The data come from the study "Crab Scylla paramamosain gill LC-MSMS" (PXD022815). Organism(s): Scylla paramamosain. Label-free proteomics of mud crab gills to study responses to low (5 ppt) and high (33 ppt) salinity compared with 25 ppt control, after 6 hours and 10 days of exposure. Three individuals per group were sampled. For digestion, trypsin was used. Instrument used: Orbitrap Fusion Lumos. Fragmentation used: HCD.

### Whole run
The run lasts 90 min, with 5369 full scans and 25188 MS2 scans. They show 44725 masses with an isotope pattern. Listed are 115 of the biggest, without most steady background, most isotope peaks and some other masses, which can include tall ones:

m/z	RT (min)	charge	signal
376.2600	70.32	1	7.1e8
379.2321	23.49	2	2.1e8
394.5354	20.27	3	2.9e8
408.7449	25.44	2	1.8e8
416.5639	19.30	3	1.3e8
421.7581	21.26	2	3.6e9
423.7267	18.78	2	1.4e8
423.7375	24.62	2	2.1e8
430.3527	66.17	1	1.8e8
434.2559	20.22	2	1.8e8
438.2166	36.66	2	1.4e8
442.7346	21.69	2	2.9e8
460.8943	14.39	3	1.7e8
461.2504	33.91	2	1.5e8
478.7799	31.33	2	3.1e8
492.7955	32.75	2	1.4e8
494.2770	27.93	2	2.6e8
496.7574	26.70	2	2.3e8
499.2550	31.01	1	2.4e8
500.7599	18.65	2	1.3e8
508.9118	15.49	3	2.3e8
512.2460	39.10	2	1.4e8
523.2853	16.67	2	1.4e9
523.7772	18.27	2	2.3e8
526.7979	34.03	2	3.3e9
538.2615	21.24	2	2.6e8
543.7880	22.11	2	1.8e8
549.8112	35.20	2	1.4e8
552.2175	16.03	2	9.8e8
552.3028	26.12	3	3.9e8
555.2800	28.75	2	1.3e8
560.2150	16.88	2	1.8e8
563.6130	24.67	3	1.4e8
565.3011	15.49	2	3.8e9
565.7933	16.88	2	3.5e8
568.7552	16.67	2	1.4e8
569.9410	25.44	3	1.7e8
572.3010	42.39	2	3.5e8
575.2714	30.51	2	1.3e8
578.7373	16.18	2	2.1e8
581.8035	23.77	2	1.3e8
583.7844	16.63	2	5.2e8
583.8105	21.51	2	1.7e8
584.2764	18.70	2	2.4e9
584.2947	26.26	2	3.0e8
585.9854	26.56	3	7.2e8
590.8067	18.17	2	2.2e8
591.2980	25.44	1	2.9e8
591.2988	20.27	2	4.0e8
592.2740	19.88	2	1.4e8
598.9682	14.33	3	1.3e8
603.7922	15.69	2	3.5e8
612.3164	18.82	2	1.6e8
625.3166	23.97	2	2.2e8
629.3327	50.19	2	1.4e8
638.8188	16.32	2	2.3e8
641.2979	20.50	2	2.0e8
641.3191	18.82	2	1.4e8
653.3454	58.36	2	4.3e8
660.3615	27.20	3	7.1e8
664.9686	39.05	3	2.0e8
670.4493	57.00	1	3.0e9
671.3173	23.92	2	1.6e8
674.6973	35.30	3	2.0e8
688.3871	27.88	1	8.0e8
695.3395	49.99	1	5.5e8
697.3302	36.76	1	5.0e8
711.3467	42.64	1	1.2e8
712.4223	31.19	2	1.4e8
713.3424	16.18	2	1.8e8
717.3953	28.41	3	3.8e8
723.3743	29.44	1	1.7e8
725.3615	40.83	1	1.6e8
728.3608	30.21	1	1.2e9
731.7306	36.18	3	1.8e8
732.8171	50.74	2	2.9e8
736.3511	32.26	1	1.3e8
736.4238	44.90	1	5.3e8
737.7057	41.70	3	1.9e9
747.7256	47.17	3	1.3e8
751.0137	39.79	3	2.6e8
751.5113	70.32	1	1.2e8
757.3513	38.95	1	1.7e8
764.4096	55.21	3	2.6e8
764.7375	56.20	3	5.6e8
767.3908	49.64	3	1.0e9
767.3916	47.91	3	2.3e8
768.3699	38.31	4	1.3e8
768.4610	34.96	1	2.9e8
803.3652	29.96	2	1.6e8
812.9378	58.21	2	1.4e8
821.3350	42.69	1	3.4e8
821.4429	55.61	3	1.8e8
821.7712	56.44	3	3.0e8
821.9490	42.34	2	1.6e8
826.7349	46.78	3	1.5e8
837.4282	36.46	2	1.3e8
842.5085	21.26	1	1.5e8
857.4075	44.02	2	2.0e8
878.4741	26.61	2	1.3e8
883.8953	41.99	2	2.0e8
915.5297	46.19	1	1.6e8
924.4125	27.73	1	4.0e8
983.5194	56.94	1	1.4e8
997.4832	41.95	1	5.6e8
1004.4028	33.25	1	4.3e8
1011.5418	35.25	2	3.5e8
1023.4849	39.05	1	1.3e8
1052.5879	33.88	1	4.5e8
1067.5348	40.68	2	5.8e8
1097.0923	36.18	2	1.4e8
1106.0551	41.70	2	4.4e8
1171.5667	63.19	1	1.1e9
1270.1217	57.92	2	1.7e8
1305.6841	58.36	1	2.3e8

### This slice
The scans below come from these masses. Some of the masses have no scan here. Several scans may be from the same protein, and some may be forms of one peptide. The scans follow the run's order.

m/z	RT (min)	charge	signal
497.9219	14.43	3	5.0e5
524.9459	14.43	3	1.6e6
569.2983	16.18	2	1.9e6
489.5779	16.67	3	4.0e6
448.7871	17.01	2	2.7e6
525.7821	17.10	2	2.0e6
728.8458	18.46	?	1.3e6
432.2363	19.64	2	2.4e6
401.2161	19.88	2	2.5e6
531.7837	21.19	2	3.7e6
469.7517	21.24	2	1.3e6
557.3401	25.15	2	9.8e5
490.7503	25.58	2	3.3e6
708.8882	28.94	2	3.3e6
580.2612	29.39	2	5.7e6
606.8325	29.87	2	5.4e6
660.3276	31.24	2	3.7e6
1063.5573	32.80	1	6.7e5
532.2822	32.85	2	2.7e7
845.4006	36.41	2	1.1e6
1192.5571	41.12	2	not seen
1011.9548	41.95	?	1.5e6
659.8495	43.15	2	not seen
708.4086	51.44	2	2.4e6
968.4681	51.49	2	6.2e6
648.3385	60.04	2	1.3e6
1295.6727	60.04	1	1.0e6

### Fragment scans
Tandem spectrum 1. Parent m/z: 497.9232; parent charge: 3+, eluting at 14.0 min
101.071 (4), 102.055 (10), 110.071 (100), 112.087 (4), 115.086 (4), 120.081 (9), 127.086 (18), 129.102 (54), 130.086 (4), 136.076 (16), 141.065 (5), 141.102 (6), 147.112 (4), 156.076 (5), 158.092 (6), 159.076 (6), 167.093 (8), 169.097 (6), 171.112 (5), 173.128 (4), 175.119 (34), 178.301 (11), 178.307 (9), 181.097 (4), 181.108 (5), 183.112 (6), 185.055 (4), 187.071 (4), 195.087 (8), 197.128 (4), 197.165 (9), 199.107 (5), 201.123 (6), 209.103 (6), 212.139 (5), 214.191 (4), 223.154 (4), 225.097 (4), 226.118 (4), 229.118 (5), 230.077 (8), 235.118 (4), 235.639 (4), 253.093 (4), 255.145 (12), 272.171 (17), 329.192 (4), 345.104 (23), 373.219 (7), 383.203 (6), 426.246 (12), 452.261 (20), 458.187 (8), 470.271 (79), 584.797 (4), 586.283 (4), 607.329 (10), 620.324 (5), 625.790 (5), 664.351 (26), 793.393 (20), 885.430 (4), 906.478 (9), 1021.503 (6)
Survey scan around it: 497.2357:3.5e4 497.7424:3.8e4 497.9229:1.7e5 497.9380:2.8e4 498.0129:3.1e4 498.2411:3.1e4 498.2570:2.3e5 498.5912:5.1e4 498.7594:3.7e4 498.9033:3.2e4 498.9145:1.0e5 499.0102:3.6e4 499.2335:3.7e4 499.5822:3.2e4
Annotation:
175.119	y1 +R
272.171	y2 +P
373.219	y3 +T
470.271	y4 +P
235.639	y4^2
607.329	y5 +H
664.351	y6 +G
793.393	y7 +E
906.478	y8 +L
1021.503	y9 +D
625.790	y11^2 +DN
586.283	b5
885.430	b8 +LEG
158.092	y1-NH3
255.145	y2-NH3
452.261	y4-H2O
214.191	a2
159.076	internal-EG-CO
167.093	internal-GH-CO
171.112	internal-PT-CO
181.097	internal-PT-H2O
187.071	internal-EG
195.087	internal-GH
199.107	internal-PT
201.123	internal-ID-CO
229.118	internal-ID
230.077	internal-DN
235.118	internal-HP
345.104	internal-DND
458.187	internal-IDND
102.055	immonium E
110.071	immonium H
112.087	immonium R-NH3
Best candidate: KIDNDLEGHPTPR 99%

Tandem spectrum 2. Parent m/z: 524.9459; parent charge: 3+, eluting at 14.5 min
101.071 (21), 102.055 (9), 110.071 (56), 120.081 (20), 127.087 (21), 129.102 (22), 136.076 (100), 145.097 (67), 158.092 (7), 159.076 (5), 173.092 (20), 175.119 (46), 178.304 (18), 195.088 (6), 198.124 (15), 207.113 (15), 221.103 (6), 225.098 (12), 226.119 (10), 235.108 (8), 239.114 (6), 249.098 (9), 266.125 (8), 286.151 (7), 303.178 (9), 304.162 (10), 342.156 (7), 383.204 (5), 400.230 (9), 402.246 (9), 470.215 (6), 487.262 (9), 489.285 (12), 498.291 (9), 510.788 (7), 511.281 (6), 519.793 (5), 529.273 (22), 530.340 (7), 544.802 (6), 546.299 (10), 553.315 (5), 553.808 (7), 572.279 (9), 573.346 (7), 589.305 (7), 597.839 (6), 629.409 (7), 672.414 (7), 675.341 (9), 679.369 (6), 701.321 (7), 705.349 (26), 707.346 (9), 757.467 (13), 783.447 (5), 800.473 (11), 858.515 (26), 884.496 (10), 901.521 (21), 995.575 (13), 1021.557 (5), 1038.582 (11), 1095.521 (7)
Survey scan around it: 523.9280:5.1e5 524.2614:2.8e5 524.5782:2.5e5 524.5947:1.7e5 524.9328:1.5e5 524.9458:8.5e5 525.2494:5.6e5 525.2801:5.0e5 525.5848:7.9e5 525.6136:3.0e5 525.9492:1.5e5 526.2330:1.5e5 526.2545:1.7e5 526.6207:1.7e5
Annotation:
175.119	y1 +R
402.246	y3 +NI
573.346	y4 +K[Carbamyl]
672.414	y5 +V
800.473	y6 +Q
901.521	y7 +T
1038.582	y8 +H
519.793	y8^2
173.092	b2 +TA
158.092	y1-NH3
783.447	y6-NH3
884.496	y7-NH3
1021.557	y8-NH3
510.788	y8-H2O^2
511.281	y8-NH3^2
145.097	a2
207.113	internal-AY-CO
221.103	internal-HT-H2O
235.108	internal-AY
239.114	internal-HT
266.125	internal-QH
286.151	internal-K[Carbamyl]N
101.071	immonium Q
110.071	immonium H
136.076	immonium Y
Best candidate: TAYAQHTQVK[Carbamyl]NIR 65%; [Carbamyl]-TAYAQHTQVKNIR 10%
The site of the modification is ambiguous.

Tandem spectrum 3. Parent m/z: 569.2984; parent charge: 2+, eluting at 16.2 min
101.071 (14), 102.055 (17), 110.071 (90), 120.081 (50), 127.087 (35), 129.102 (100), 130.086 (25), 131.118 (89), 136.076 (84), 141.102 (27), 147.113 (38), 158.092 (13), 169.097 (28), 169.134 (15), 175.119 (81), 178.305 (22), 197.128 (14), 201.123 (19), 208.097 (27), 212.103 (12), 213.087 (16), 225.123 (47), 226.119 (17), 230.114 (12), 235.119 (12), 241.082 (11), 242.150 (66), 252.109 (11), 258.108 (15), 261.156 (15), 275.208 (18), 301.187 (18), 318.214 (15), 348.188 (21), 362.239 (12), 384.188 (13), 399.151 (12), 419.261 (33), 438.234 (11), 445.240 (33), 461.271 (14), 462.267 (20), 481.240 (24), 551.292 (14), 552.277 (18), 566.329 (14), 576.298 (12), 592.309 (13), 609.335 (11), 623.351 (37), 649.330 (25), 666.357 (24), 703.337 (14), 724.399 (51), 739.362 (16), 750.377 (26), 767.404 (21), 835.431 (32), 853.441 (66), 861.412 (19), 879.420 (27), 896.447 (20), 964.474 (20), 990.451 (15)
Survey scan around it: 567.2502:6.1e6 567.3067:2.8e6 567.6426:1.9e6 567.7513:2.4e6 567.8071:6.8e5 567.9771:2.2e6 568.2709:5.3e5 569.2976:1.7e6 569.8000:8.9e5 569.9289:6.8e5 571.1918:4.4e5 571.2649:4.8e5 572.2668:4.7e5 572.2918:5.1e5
Annotation:
147.113	y1 +K
275.208	y2 +K
362.239	y3 +S
419.261	y4 +G
566.329	y5 +F
623.351	y6 +G
724.399	y7 +T
853.441	y8 +E
130.086	y1-NH3
835.431	y8-H2O
964.474	y9-NH3
129.102	a1
101.071	immonium Q
102.055	immonium E
120.081	immonium F
Best candidate: [Carbamyl]-LQETGFGSKK 35%; LQETGFGSK[Carbamyl]K 30%
The site of the modification is ambiguous.

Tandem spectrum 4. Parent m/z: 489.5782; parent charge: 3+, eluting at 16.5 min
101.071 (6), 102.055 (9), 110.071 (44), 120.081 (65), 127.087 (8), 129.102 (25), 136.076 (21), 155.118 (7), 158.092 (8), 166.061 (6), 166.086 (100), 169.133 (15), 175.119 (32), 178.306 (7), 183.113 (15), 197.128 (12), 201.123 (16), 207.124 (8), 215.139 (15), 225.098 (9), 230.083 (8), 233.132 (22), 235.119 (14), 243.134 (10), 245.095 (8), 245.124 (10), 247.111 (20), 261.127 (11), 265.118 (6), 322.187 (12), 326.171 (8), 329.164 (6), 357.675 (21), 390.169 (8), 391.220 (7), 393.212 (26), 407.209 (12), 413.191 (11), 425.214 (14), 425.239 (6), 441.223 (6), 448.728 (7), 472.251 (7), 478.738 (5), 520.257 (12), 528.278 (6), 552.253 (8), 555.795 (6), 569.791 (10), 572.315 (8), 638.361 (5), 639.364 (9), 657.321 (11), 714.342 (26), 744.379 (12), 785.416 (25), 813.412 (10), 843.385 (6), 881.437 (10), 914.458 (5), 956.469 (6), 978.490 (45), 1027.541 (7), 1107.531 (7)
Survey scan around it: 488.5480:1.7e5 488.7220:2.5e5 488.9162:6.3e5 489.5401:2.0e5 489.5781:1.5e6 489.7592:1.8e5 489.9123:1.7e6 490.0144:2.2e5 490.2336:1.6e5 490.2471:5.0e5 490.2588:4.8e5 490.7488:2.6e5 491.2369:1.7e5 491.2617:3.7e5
Annotation:
166.086	y1 +F
744.379	y6
881.437	y7 +H
441.223	y7^2
978.490	y8 +P
1107.531	y9 +E
247.111	b2 +VM[Oxidation]
183.113	b2-CH4SO
425.239	b4-CH4SO
390.169	internal-M[Oxidation]IE
391.220	internal-PHR
528.278	internal-PHRH
657.321	internal-PHRHE
714.342	internal-PHRHEG
102.055	immonium E
110.071	immonium H
120.081	immonium F
Best candidate: VM[Oxidation]IEPHRHEGVF 99%

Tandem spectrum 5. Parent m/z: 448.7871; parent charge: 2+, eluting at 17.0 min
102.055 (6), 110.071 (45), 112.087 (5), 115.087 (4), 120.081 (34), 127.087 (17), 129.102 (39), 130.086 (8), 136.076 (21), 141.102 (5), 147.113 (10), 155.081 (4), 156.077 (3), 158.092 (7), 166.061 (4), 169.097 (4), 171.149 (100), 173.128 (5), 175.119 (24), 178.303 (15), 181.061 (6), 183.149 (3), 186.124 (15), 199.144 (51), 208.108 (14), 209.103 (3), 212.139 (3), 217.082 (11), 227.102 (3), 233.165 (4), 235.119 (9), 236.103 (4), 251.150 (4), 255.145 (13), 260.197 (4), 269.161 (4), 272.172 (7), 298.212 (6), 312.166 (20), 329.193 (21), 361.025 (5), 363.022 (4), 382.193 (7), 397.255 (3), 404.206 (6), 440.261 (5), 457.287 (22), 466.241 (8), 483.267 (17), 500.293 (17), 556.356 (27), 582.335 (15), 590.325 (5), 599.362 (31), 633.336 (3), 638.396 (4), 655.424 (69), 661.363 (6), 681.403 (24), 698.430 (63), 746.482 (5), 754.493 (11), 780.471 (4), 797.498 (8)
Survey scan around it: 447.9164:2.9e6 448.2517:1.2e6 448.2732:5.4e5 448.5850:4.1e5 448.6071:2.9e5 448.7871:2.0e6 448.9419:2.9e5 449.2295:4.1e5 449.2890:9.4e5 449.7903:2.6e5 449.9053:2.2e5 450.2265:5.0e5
Annotation:
175.119	y1 +R
272.172	y2 +P
329.193	y3 +G
500.293	y4 +K[Carbamyl]
599.362	y5 +V
698.430	y6 +V
797.498	y7 +V
199.144	b2 +VV
298.212	b3 +V
158.092	y1-NH3
255.145	y2-NH3
312.166	y3-NH3
483.267	y4-NH3
582.335	y5-NH3
681.403	y6-NH3
780.471	y7-NH3
171.149	a2
127.087	internal-GP-CO
155.081	internal-GP
112.087	immonium R-NH3
Best candidate: VVVVK[Carbamyl]GPR 85%

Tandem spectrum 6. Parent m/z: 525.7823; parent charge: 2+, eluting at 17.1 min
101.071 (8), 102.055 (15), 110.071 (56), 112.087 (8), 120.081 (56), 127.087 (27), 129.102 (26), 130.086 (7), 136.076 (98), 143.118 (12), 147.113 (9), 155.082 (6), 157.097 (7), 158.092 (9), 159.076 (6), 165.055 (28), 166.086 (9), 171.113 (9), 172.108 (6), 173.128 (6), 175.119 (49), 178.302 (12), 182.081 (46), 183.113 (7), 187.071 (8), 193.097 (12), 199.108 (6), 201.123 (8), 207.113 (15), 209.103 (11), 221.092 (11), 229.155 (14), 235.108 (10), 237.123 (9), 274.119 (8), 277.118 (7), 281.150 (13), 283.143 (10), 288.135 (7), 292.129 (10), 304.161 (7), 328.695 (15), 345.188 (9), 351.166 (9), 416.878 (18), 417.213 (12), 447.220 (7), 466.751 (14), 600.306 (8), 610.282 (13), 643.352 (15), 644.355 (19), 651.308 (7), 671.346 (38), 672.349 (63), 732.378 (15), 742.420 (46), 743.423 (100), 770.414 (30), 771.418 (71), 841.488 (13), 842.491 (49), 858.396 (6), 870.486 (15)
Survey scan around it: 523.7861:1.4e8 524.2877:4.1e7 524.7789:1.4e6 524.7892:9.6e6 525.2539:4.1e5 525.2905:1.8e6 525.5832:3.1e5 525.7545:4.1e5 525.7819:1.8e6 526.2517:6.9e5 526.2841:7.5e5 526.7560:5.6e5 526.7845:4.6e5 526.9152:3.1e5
Annotation:
182.081	y1 +Y
281.150	y2 +V
345.188	b3 +TSR
600.306	b6 +PGT
671.346	b7 +A
770.414	b8 +V
643.352	a7
742.420	a8
112.087	immonium R-NH3
136.076	immonium Y
Best candidate: TSRPGTAVVY 80%

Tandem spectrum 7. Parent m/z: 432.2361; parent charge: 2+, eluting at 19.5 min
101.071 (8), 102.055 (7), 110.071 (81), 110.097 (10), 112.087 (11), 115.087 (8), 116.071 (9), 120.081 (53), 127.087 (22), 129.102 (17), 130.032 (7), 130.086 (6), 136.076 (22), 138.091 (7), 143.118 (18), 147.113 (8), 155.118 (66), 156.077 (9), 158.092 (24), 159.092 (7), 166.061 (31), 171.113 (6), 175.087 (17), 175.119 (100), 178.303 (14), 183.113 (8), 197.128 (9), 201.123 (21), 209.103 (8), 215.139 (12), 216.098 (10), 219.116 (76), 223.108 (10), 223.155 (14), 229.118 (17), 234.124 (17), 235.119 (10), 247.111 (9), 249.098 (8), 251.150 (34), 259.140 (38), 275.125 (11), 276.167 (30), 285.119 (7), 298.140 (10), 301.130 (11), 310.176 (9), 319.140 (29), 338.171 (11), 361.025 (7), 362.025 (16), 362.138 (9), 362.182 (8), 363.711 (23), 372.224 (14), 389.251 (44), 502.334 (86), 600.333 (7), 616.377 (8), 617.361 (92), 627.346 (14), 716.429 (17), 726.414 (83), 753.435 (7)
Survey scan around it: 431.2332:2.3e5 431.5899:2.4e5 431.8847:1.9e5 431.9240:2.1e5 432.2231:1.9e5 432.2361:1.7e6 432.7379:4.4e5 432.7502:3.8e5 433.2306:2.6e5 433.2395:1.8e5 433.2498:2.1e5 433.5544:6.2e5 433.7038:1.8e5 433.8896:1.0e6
Annotation:
175.119	y1 +R
276.167	y2 +T
389.251	y3 +I
502.334	y4 +I
617.361	y5 +D
716.429	y6 +V
247.111	b2 +M[Oxidation]V
362.138	b3 +D
158.092	y1-NH3
259.140	y2-NH3
372.224	y3-NH3
600.333	y5-NH3
183.113	b2-CH4SO
298.140	b3-CH4SO
219.116	a2
112.087	immonium R-NH3
Best candidate: M[Oxidation]VDIITR 99%

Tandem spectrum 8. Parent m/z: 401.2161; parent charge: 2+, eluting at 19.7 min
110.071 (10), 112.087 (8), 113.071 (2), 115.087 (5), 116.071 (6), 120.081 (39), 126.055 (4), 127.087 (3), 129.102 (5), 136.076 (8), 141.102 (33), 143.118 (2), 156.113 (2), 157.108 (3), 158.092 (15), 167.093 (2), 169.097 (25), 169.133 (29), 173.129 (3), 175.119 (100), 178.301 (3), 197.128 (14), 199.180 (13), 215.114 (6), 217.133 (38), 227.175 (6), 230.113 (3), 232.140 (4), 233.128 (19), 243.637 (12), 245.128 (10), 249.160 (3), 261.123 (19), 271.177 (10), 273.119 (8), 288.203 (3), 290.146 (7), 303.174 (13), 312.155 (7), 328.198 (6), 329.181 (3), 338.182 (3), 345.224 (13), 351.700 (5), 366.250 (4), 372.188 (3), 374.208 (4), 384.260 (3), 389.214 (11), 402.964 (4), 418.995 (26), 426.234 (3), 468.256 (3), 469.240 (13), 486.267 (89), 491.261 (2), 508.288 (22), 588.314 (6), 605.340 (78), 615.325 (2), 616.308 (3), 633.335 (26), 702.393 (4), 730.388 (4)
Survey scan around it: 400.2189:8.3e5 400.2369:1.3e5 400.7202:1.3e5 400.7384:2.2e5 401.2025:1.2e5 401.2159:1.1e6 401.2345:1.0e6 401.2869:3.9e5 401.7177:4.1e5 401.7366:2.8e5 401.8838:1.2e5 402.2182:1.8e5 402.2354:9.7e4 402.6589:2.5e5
Annotation:
175.119	y1 +R
290.146	y2 +D
389.214	y3 +V
486.267	y4 +P
243.637	y4^2
633.335	y5 +F
730.388	y6 +P
169.097	b2 +AP
157.108	y1-H2O
158.092	y1-NH3
273.119	y2-NH3
372.188	y3-NH3
468.256	y4-H2O
469.240	y4-NH3
615.325	y5-H2O
616.308	y5-NH3
141.102	a2
169.133	internal-PV-CO
197.128	internal-PV
217.133	internal-PF-CO
245.128	internal-PF
312.155	internal-PVD
112.087	immonium R-NH3
120.081	immonium F
Best candidate: APFPVDR 99%

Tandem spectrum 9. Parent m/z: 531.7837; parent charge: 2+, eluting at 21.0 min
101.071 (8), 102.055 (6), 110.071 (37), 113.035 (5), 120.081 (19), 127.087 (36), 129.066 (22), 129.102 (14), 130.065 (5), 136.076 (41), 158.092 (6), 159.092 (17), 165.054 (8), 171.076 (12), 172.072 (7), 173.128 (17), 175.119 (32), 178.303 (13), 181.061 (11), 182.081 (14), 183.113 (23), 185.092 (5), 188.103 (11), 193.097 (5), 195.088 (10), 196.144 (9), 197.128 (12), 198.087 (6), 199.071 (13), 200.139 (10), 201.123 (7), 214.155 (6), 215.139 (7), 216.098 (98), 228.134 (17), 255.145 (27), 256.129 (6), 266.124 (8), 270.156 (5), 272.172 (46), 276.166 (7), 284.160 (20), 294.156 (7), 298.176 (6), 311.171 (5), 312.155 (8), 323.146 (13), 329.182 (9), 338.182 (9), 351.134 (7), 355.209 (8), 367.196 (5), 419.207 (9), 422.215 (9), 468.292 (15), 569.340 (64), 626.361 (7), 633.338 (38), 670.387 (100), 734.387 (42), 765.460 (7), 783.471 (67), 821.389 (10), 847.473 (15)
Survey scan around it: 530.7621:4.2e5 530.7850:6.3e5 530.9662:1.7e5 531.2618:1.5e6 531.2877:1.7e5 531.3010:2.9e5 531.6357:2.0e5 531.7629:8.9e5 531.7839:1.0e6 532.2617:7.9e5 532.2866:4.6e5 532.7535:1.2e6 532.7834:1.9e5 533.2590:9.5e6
Annotation:
175.119	y1 +R
272.172	y2 +P
419.207	y3 +M[Oxidation]
633.338	y5 +TL
734.387	y6 +T
847.473	y7 +L
216.098	b2 +TN
329.182	b3 +L
158.092	y1-NH3
255.145	y2-NH3
355.209	y3-CH4SO
468.292	y4-CH4SO
569.340	y5-CH4SO
670.387	y6-CH4SO
783.471	y7-CH4SO
198.087	b2-H2O
199.071	b2-NH3
311.171	b3-H2O
312.155	b3-NH3
188.103	a2
Best candidate: TNLTTLM[Oxidation]PR 99%

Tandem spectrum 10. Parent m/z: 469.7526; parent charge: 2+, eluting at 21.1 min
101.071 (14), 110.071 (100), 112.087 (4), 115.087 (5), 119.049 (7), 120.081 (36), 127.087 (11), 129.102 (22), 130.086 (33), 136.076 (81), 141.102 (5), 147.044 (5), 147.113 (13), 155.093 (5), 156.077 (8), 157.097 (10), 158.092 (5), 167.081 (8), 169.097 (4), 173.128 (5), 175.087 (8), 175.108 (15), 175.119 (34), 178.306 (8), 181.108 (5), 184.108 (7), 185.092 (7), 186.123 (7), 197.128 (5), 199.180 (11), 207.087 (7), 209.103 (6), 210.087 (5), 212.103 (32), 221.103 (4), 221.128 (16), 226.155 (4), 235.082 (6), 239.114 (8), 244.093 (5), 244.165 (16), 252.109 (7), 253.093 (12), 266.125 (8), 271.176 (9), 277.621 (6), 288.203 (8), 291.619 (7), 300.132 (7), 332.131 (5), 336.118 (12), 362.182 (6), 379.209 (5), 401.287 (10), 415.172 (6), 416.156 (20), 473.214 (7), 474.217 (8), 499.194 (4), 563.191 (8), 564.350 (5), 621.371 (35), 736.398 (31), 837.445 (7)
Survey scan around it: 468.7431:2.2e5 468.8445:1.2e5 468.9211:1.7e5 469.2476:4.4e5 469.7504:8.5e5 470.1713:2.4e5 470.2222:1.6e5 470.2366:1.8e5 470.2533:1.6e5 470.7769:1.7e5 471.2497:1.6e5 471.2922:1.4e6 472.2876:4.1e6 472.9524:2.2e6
Annotation:
175.119	y1 +R
288.203	y2 +L
401.287	y3 +I
564.350	y4 +Y
621.371	y5 +G
736.398	y6 +D
837.445	y7 +T
158.092	y1-NH3
271.176	y2-NH3
185.092	b2-H2O
175.108	a2
336.118	internal-DGY
112.087	immonium R-NH3
136.076	immonium Y
Best candidate: TTDGYILR 99%

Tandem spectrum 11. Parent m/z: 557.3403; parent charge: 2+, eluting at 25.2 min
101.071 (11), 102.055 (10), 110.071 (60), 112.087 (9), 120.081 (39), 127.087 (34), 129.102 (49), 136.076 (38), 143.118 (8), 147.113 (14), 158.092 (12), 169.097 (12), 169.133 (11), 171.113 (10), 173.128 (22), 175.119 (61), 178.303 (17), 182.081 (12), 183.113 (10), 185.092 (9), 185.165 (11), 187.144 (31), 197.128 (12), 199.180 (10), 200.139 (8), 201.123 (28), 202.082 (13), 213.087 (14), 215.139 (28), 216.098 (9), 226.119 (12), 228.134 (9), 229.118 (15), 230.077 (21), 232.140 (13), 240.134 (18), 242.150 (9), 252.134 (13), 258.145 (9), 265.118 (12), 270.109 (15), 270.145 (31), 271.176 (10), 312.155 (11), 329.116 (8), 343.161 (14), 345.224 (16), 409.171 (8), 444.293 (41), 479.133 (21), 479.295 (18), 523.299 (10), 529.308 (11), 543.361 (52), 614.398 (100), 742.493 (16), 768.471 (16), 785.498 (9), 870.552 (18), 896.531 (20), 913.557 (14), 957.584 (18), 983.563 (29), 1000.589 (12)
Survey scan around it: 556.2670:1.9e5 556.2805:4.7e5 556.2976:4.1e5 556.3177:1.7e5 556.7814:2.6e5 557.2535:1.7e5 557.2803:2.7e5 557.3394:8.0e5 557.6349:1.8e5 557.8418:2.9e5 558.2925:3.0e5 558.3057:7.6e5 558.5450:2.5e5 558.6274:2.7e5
Annotation:
175.119	y1 +R
232.140	y2 +G
345.224	y3 +I
444.293	y4 +V
543.361	y5 +V
614.398	y6 +A
785.498	y7 +K[Carbamyl]
913.557	y9 +GA
1000.589	y10 +S
201.123	b2 +IS
258.145	b3 +G
158.092	y1-NH3
768.471	y7-NH3
896.531	y9-NH3
983.563	y10-NH3
183.113	b2-H2O
240.134	b3-H2O
173.128	a2
216.098	internal-SGA
112.087	immonium R-NH3
Best candidate: ISGAK[Carbamyl]AVVIGR 90%

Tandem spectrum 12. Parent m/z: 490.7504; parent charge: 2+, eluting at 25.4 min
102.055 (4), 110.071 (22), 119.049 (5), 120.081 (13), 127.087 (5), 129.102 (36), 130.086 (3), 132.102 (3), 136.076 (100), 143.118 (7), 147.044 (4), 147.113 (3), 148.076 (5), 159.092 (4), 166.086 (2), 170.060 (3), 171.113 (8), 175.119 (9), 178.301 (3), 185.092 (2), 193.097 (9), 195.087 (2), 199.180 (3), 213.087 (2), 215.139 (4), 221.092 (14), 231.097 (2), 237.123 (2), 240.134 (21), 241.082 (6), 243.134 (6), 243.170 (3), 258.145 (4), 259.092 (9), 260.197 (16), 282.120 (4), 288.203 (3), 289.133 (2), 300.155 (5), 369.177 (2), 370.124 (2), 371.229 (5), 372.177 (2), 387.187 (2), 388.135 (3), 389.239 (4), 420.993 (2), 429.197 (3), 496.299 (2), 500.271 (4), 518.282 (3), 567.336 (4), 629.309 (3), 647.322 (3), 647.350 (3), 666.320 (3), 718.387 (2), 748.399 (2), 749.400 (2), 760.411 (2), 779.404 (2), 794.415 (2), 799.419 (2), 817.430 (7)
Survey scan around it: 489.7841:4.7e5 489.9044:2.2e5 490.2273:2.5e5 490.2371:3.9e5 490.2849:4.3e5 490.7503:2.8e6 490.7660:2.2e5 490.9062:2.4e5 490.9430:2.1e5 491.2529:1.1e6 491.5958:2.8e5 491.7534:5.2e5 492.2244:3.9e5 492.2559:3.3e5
Annotation:
132.102	y1 +L
260.197	y2 +K
389.239	y3 +E
518.282	y4 +E
647.322	y5 +E
760.411	y6 +L
817.430	y7 +G
221.092	b2 +YG
243.170	y2-NH3
371.229	y3-H2O
500.271	y4-H2O
629.309	y5-H2O
799.419	y7-H2O
193.097	a2
143.118	internal-GL-CO
171.113	internal-GL
215.139	internal-LE-CO
231.097	internal-EE-CO
240.134	internal-EK-H2O
241.082	internal-EE-H2O
243.134	internal-LE
258.145	internal-EK
259.092	internal-EE
300.155	internal-GLE
369.177	internal-EEK-H2O
370.124	internal-EEE-H2O
372.177	internal-LEE
387.187	internal-EEK
388.135	internal-EEE
429.197	internal-GLEE
102.055	immonium E
136.076	immonium Y
Best candidate: YGLEEEKL 99%

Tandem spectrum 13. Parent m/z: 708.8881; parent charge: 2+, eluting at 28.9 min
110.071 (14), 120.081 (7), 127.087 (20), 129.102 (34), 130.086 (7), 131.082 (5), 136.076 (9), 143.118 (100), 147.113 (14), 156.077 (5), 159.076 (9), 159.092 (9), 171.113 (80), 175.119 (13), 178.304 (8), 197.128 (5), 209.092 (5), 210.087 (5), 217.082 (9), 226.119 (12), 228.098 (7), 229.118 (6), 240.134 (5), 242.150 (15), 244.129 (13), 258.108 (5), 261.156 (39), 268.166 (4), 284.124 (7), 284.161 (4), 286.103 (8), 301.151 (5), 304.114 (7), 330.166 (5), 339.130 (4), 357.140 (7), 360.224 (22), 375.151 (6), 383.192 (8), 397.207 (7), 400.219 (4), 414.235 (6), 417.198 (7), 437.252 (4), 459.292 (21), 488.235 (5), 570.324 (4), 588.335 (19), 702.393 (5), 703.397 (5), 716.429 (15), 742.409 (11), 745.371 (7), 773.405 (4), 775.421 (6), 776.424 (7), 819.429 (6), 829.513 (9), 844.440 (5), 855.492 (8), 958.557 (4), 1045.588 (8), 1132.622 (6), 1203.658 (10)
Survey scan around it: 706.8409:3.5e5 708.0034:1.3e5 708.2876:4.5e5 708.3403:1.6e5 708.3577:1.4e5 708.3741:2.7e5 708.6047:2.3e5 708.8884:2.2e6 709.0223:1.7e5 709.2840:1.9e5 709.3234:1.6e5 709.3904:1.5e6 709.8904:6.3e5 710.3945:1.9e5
Annotation: none
Best candidate: unassigned

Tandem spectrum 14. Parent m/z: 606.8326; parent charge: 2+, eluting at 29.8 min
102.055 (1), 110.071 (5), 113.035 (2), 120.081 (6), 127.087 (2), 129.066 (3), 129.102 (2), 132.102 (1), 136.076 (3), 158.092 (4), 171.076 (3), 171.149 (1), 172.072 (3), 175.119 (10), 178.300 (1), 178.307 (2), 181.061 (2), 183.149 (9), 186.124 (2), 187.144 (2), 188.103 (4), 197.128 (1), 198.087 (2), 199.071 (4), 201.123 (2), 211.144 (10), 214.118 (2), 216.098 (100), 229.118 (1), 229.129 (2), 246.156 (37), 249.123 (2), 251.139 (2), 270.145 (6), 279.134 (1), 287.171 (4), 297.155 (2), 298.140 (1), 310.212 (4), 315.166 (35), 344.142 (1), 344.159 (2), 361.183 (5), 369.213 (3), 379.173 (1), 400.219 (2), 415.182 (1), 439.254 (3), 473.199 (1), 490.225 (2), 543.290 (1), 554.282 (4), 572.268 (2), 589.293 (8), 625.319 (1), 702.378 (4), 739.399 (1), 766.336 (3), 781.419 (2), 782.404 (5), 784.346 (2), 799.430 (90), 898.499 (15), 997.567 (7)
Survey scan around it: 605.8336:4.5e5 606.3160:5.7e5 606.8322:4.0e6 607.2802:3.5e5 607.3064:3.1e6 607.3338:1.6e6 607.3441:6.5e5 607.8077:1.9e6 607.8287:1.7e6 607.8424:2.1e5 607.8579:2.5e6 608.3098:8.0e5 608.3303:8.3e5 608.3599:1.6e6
Annotation:
175.119	y1 +R
246.156	y2 +A
361.183	y3 +D
490.225	y4 +E
589.293	y5 +V
702.378	y6 +I
799.430	y7 +P
400.219	y7^2
898.499	y8 +V
997.567	y9 +V
216.098	b2 +TN
315.166	b3 +V
158.092	y1-NH3
229.129	y2-NH3
344.159	y3-NH3
473.199	y4-NH3
572.268	y5-NH3
781.419	y7-H2O
782.404	y7-NH3
198.087	b2-H2O
199.071	b2-NH3
297.155	b3-H2O
298.140	b3-NH3
188.103	a2
287.171	a3
183.149	internal-PI-CO
186.124	internal-NV-CO
197.128	internal-VP
201.123	internal-VE-CO
211.144	internal-PI
214.118	internal-NV
229.118	internal-VE
310.212	internal-VPI
344.142	internal-VED
415.182	internal-VEDA
439.254	internal-PIVE
554.282	internal-PIVED
625.319	internal-PIVEDA
102.055	immonium E
Best candidate: TNVVPIVEDAR 99%

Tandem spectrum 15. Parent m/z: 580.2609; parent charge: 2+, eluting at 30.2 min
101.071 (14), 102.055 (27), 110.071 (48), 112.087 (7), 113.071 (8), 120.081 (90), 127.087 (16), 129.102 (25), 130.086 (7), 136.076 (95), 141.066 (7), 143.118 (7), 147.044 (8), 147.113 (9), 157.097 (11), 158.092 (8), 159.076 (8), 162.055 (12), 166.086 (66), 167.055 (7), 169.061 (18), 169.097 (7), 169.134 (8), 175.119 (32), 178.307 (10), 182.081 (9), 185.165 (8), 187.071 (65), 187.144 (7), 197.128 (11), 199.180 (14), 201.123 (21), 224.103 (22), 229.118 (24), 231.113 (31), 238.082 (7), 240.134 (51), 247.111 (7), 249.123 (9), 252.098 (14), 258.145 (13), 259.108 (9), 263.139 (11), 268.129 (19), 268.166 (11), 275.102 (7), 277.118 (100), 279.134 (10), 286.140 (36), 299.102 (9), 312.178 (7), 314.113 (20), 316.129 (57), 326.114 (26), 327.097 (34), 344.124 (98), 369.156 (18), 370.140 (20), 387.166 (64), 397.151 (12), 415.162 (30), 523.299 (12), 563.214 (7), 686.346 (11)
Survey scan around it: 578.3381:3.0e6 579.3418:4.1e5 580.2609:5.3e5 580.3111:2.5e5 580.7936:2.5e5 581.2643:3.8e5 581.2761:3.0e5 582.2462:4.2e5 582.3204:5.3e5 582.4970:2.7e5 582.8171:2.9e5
Annotation: none
Best candidate: no peptide assigned

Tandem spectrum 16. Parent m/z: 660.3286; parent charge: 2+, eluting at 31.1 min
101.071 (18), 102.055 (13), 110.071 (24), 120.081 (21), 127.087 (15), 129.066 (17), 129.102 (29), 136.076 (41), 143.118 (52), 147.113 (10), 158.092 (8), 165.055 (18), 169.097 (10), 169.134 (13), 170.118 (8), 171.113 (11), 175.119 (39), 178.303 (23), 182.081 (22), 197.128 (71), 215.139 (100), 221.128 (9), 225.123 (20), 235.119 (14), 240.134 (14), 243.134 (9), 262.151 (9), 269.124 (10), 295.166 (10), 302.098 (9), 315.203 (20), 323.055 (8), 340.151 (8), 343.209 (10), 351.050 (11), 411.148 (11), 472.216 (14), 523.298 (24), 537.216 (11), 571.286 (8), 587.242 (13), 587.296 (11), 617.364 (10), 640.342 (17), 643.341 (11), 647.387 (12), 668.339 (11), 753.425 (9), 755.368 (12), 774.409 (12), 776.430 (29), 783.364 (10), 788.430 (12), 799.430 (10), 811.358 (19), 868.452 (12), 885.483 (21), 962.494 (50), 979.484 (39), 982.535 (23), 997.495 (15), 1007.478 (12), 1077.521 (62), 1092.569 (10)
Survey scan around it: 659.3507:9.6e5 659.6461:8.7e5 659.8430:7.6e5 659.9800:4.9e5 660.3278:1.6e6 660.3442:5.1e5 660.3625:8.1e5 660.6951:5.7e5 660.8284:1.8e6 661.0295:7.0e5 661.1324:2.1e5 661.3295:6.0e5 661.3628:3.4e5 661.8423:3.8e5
Annotation:
182.081	y1 +Y
295.166	y2 +L
647.387	y5 +RPV
776.430	y6 +E
962.494	y8 +GE
1077.521	y9 +D
243.134	b2 +EI
587.296	y10-NH3^2
225.123	b2-H2O
340.151	b3-H2O
811.358	b7-H2O
1007.478	b9-H2O
102.055	a1
215.139	a2
302.098	internal-DGE
472.216	internal-GEER
136.076	immonium Y
Best candidate: EIDGEERPVLY 99%

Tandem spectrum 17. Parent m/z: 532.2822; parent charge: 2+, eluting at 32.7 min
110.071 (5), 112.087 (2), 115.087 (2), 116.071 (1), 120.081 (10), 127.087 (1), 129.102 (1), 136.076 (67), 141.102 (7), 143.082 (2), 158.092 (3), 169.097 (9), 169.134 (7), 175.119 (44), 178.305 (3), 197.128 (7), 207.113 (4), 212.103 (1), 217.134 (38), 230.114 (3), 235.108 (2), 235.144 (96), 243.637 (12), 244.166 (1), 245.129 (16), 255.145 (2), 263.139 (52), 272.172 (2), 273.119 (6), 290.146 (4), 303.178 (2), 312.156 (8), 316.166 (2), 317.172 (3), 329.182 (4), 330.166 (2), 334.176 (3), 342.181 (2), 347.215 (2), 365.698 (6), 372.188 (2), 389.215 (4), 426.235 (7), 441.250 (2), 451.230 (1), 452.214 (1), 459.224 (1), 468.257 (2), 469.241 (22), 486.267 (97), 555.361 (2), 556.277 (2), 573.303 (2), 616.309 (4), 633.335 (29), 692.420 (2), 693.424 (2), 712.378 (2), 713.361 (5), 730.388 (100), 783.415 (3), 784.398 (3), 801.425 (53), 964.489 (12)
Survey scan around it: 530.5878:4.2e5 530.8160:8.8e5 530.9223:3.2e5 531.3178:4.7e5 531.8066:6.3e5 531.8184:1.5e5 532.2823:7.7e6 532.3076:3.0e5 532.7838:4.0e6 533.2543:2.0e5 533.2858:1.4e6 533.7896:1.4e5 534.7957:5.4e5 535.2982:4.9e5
Against scan 8, this peptide measures about 262.13 Da heavier. Recurring here: that scan's y1, y2, y3, y4, y4^2, y5 and y6.
Annotation:
175.119	y1 +R
290.146	y2 +D
389.215	y3 +V
486.267	y4 +P
243.637	y4^2
633.335	y5 +F
317.172	y5^2
730.388	y6 +P
365.698	y6^2
801.425	y7 +A
964.489	y8 +Y
263.139	b2 +VY
334.176	b3 +A
158.092	y1-NH3
273.119	y2-NH3
372.188	y3-NH3
468.257	y4-H2O
469.241	y4-NH3
616.309	y5-NH3
712.378	y6-H2O
713.361	y6-NH3
783.415	y7-H2O
784.398	y7-NH3
245.129	b2-H2O
316.166	b3-H2O
235.144	a2
141.102	internal-AP-CO
169.097	internal-AP
169.134	internal-PV-CO
197.128	internal-PV
207.113	internal-YA-CO
235.108	internal-YA
312.156	internal-PVD
342.181	internal-PFP
441.250	internal-PFPV
459.224	internal-FPVD
556.277	internal-PFPVD
112.087	immonium R-NH3
120.081	immonium F
136.076	immonium Y
Best candidate: VYAPFPVDR 99%

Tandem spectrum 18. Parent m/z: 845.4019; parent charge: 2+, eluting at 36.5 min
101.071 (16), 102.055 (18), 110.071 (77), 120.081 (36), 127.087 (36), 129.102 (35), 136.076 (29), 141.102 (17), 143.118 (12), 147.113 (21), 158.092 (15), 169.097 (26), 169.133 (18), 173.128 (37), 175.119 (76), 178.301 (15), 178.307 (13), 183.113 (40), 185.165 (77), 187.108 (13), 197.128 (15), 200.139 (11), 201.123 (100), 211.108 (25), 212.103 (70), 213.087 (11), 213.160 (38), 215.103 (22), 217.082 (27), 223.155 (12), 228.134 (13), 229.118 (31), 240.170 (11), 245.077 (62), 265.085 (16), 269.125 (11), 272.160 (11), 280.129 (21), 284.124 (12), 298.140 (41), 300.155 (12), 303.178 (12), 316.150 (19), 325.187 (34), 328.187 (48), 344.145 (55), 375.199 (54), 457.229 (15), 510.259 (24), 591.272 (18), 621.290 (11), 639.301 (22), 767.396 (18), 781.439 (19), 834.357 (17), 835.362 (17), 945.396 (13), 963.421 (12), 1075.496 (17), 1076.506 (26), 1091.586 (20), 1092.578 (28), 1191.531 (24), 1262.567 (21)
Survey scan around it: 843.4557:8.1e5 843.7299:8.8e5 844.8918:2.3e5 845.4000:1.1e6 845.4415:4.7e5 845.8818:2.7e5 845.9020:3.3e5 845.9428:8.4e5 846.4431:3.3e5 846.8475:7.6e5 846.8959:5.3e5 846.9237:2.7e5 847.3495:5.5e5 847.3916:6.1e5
Annotation:
175.119	y1 +R
375.199	y3 +AE
591.272	y5 +TD
834.357	y7 +NE
1075.496	y9 +LQ
229.118	b2 +EV
316.150	b3 +S
158.092	y1-NH3
945.396	y8-NH3
211.108	b2-H2O
298.140	b3-H2O
102.055	a1
201.123	a2
272.160	internal-SLA
300.155	internal-LAD
101.071	immonium Q
835.362	y7 isotope
Best candidate: EVSLADLQNETDAER 99%

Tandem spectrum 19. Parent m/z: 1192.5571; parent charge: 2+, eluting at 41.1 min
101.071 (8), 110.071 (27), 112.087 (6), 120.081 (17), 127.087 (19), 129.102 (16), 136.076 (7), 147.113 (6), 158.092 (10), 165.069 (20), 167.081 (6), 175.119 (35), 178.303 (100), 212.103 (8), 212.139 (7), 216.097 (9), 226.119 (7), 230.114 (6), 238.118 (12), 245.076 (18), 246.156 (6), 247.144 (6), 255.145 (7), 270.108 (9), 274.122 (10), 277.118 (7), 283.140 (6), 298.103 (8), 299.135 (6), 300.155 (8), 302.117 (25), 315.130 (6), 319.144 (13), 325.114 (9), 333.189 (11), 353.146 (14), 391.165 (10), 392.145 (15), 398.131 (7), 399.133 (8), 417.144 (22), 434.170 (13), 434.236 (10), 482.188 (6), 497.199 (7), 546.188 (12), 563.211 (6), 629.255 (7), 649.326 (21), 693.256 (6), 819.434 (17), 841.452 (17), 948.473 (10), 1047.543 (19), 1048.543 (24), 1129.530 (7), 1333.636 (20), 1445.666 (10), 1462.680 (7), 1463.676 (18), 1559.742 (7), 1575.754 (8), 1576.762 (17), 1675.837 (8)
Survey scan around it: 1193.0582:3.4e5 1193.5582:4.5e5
Annotation:
175.119	y1 +R
246.156	y2 +A
333.189	y3 +S
434.236	y4 +T
649.326	y6 +SQ
819.434	y8 +AV
948.473	y9 +E
1047.543	y10 +V
1333.636	y13 +GND
1462.680	y14 +E
1575.754	y15 +I
319.144	b2 +M[Oxidation]K[Carbamyl]
434.170	b3 +D
563.211	b4 +E
158.092	y1-NH3
255.145	b2-CH4SO
302.117	b2-NH3
417.144	b3-NH3
546.188	b4-NH3
693.256	b5-NH3
300.155	internal-IEG
392.145	internal-DEF
101.071	immonium Q
112.087	immonium R-NH3
120.081	immonium F
1048.543	y10 isotope
Best candidate: M[Oxidation]K[Carbamyl]DEFVIEGNDVEAVSQTSAR 70%; [Carbamyl]-M[Oxidation]KDEFVIEGNDVEAVSQTSAR 20%
The site of the modification is ambiguous.

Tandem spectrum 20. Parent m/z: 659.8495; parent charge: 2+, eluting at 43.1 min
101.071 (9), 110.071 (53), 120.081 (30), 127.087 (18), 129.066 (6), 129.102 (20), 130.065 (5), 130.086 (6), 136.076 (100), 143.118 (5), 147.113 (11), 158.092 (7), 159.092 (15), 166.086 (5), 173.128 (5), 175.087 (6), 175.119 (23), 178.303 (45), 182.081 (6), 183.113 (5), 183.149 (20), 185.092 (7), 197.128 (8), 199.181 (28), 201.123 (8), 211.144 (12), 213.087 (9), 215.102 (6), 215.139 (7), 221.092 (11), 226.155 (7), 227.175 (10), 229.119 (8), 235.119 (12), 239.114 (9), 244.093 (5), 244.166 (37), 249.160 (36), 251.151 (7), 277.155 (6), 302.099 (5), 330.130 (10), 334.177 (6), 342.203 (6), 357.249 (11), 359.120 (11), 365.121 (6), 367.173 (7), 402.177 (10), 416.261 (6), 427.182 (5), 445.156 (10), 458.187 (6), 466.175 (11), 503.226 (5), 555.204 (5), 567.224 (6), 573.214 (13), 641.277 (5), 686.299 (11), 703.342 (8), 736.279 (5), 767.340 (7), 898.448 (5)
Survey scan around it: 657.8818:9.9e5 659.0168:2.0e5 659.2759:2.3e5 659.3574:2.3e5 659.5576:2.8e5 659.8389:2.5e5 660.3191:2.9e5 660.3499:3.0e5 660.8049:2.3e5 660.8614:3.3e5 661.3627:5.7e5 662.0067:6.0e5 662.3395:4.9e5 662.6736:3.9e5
Annotation:
147.113	y1 +K
244.166	y2 +P
357.249	y3 +L
277.155	b2 +IY
334.177	b3 +G
129.102	y1-H2O
130.086	y1-NH3
226.155	y2-H2O
249.160	a2
244.093	internal-GAD
302.099	internal-ADD
330.130	internal-DDV
342.203	internal-DIL
359.120	internal-GADD
445.156	internal-DDVD
136.076	immonium Y
Best candidate: IYGADDVDILPK 90%

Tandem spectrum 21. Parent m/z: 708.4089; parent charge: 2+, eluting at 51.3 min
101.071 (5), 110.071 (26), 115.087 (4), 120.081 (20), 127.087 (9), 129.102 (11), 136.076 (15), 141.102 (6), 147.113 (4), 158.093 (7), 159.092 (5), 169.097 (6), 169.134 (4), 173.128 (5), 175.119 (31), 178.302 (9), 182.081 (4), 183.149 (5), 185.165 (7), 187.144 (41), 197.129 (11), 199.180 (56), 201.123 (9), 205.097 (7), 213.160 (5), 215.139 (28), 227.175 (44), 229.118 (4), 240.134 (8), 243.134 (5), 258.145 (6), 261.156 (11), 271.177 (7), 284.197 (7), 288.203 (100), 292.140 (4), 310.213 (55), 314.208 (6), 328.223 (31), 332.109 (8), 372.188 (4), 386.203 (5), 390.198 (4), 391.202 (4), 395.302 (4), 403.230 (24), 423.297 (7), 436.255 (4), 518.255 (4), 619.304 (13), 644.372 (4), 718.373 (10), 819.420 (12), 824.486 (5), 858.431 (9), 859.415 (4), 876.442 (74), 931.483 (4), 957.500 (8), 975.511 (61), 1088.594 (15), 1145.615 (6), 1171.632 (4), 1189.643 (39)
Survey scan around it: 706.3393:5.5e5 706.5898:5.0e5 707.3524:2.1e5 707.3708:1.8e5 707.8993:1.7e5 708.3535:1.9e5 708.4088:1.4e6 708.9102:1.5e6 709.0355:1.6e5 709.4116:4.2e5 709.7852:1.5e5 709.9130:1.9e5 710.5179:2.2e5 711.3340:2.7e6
Annotation:
175.119	y1 +R
288.203	y2 +L
403.230	y3 +D
518.255	y4 +D
619.304	y5 +T
718.373	y6 +V
819.420	y7 +T
876.442	y8 +G
975.511	y9 +V
1088.594	y10 +I
1189.643	y11 +T
227.175	b2 +II
328.223	b3 +T
158.093	y1-NH3
271.177	y2-NH3
386.203	y3-NH3
858.431	y8-H2O
859.415	y8-NH3
957.500	y9-H2O
1171.632	y11-H2O
310.213	b3-H2O
423.297	b4-H2O
199.180	a2
173.128	internal-TV-CO
185.165	internal-IV-CO
187.144	internal-IT-CO
197.129	internal-IT-H2O
201.123	internal-TV
213.160	internal-IV
215.139	internal-IT
229.118	internal-DL
240.134	internal-VGT-H2O
258.145	internal-VGT
314.208	internal-TIV
332.109	internal-TDD
Best candidate: IITIVGTVTDDLR 99%

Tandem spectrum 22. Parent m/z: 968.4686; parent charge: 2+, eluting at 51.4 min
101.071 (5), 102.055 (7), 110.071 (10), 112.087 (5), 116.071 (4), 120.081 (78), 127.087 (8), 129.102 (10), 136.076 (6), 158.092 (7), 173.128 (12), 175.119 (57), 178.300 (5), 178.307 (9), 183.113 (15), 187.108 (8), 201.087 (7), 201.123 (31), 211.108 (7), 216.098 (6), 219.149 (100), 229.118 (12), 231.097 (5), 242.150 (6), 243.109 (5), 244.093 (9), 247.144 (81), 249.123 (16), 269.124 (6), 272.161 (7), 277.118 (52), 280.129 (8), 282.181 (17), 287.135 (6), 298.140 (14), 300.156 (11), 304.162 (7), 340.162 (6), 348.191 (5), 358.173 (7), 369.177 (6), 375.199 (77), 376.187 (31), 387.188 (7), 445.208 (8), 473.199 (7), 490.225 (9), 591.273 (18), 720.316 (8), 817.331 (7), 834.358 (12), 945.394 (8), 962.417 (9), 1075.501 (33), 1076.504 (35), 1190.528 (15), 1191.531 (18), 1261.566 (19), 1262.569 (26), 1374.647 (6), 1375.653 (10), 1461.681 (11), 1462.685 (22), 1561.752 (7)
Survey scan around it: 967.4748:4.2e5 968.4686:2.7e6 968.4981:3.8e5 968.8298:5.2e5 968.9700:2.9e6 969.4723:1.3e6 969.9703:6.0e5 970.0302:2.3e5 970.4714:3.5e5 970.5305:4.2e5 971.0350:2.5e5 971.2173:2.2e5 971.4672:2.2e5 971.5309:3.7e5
Against scan 18, the neutral mass is about 246.13 Da heavier. Recurring here: scan 18's y1, y3, y5, y7 and y9.
Annotation:
175.119	y1 +R
304.162	y2 +E
375.199	y3 +A
490.225	y4 +D
591.273	y5 +T
720.316	y6 +E
834.358	y7 +N
962.417	y8 +Q
1075.501	y9 +L
1190.528	y10 +D
1261.566	y11 +A
1374.647	y12 +L
1461.681	y13 +S
247.144	b2 +VF
376.187	b3 +E
1561.752	b14
158.092	y1-NH3
287.135	y2-NH3
473.199	y4-NH3
817.331	y7-NH3
945.394	y8-NH3
358.173	b3-H2O
219.149	a2
348.191	a3
173.128	internal-SL-CO
183.113	internal-SL-H2O
187.108	internal-VS
201.087	internal-AE
201.123	internal-SL
211.108	internal-EV-H2O
216.098	internal-NE-CO
229.118	internal-EV
231.097	internal-ET
242.150	internal-LQ
243.109	internal-QN
244.093	internal-NE
249.123	internal-FE-CO
272.161	internal-SLA
277.118	internal-FE
300.156	internal-LAD
387.188	internal-SLAD
101.071	immonium Q
102.055	immonium E
112.087	immonium R-NH3
120.081	immonium F
1076.504	y9 isotope
1191.531	y10 isotope
1262.569	y11 isotope
1375.653	y12 isotope
Best candidate: VFEVSLADLQNETDAER 99%

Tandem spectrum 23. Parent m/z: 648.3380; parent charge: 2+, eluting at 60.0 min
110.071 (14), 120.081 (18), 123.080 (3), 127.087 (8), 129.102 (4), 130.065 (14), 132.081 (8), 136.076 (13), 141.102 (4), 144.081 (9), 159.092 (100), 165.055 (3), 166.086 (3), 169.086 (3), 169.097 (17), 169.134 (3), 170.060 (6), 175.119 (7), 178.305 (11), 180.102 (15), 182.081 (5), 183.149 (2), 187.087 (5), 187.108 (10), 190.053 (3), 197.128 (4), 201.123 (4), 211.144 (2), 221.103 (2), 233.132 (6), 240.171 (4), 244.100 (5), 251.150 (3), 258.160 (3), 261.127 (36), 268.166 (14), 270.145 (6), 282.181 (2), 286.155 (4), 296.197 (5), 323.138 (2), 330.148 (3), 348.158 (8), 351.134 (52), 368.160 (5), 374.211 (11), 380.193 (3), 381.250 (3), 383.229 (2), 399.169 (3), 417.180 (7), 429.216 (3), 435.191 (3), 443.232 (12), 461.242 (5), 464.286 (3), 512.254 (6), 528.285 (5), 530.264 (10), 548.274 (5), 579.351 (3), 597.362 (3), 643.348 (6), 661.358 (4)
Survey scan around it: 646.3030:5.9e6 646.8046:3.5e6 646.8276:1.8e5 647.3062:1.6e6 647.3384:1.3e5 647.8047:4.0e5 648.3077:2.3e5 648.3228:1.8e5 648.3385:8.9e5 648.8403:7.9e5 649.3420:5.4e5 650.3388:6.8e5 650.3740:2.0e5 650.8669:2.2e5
Annotation:
182.081	y1 +Y
368.160	y2 +W
261.127	b2 +IM[Oxidation]
374.211	b3 +I
461.242	b4 +S
548.274	b5 +S
661.358	b6 +I
197.128	b2-CH4SO
443.232	b4-H2O
530.264	b5-H2O
597.362	b6-CH4SO
643.348	b6-H2O
233.132	a2
268.166	internal-PAV
282.181	internal-IPA
330.148	internal-M[Oxidation]IS-H2O
348.158	internal-M[Oxidation]IS
381.250	internal-IPAV
435.191	internal-M[Oxidation]ISS
136.076	immonium Y
159.092	immonium W
Best candidate: IM[Oxidation]ISSIPAVWY 99%

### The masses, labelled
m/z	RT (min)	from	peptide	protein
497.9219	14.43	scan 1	KIDNDLEGHPTPR	transketolase (A0AAW0U555)
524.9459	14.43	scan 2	TAYAQHTQVK[Carbamyl]NIR (uncertain)	40S ribosomal protein S3a (D2DT31), if the peptide is right
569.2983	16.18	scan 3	[Carbamyl]-LQETGFGSKK (only a guess)	Translationally-controlled tumor protein homolog (A0AAW0U1H2), if the peptide is right
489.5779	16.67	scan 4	VM[Oxidation]IEPHRHEGVF	rRNA 2'-O-methyltransferase fibrillarin (A0AAW0TTZ0)
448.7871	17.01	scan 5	VVVVK[Carbamyl]GPR	Large ribosomal subunit protein uL6 (A0AAW0THZ8)
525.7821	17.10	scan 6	TSRPGTAVVY (uncertain)	transketolase (A0AAW0U555), if the peptide is right
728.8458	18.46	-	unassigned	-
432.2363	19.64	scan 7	M[Oxidation]VDIITR	40S ribosomal protein S3a (D2DT31)
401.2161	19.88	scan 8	APFPVDR	Uncharacterized protein (D2DSY8)
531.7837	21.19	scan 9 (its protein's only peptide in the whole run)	TNLTTLM[Oxidation]PR	Inositol-1-monophosphatase (A0AAW0SCN7) (rests on one peptide)
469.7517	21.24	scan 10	TTDGYILR	40S ribosomal protein S3a (D2DT31)
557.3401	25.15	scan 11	ISGAK[Carbamyl]AVVIGR	C-1-tetrahydrofolate synthase, cytoplasmic (A0AAW0TC43)
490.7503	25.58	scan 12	YGLEEEKL	Translationally-controlled tumor protein homolog (A0AAW0U1H2)
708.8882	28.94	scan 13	unassigned	-
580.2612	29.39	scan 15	unassigned	-
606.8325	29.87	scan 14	TNVVPIVEDAR	rRNA 2'-O-methyltransferase fibrillarin (A0AAW0TTZ0)
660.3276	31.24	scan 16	EIDGEERPVLY	Translationally-controlled tumor protein homolog (A0AAW0U1H2)
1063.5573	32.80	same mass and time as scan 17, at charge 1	VYAPFPVDR	Uncharacterized protein (D2DSY8)
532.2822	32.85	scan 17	VYAPFPVDR	Uncharacterized protein (D2DSY8)
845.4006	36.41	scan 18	EVSLADLQNETDAER	40S ribosomal protein S3a (D2DT31)
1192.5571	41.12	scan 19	M[Oxidation]K[Carbamyl]DEFVIEGNDVEAVSQTSAR (site uncertain)	Large ribosomal subunit protein uL6 (A0AAW0THZ8)
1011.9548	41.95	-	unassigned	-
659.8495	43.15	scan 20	IYGADDVDILPK	C-1-tetrahydrofolate synthase, cytoplasmic (A0AAW0TC43)
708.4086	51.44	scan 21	IITIVGTVTDDLR	Large ribosomal subunit protein eL18 (A0AAW0UBG5)
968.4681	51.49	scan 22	VFEVSLADLQNETDAER	40S ribosomal protein S3a (D2DT31)
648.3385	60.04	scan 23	IM[Oxidation]ISSIPAVWY	Uncharacterized protein (D2DSY8)
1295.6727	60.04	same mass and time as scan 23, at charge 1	IM[Oxidation]ISSIPAVWY	Uncharacterized protein (D2DSY8)

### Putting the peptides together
- Scans 4 and 14: 2 peptides of rRNA 2'-O-methyltransferase fibrillarin (O3P69_010486, A0AAW0TTZ0). These scans cover residues 82-93 and 204-214 of its 317 residues.
- Scans 5 and 19: 2 peptides of Large ribosomal subunit protein uL6 (O3P69_010781, A0AAW0THZ8). These scans cover residues 65-72 and 182-202 of its 233 residues.
- Scans 7, 10, 18 and 22: 4 peptides of 40S ribosomal protein S3a (D2DT31). These scans cover residues 66-82, 132-139 and 171-177 of its 220 residues. Scan 2 may belong here too.
- Scans 8, 17 and 23: 3 peptides of Uncharacterized protein (D2DSY8). These scans cover residues 9-17 and 70-80 of its 129 residues.
- Scans 11 and 20: 2 peptides of C-1-tetrahydrofolate synthase, cytoplasmic (O3P69_012202, A0AAW0TC43). These scans cover residues 241-251 and 911-922 of its 1026 residues.
- Scans 12 and 16: 2 peptides of Translationally-controlled tumor protein homolog (O3P69_006725, A0AAW0U1H2). These scans cover residues 147-157 and 161-168 of its 168 residues. Scan 3 may belong here too.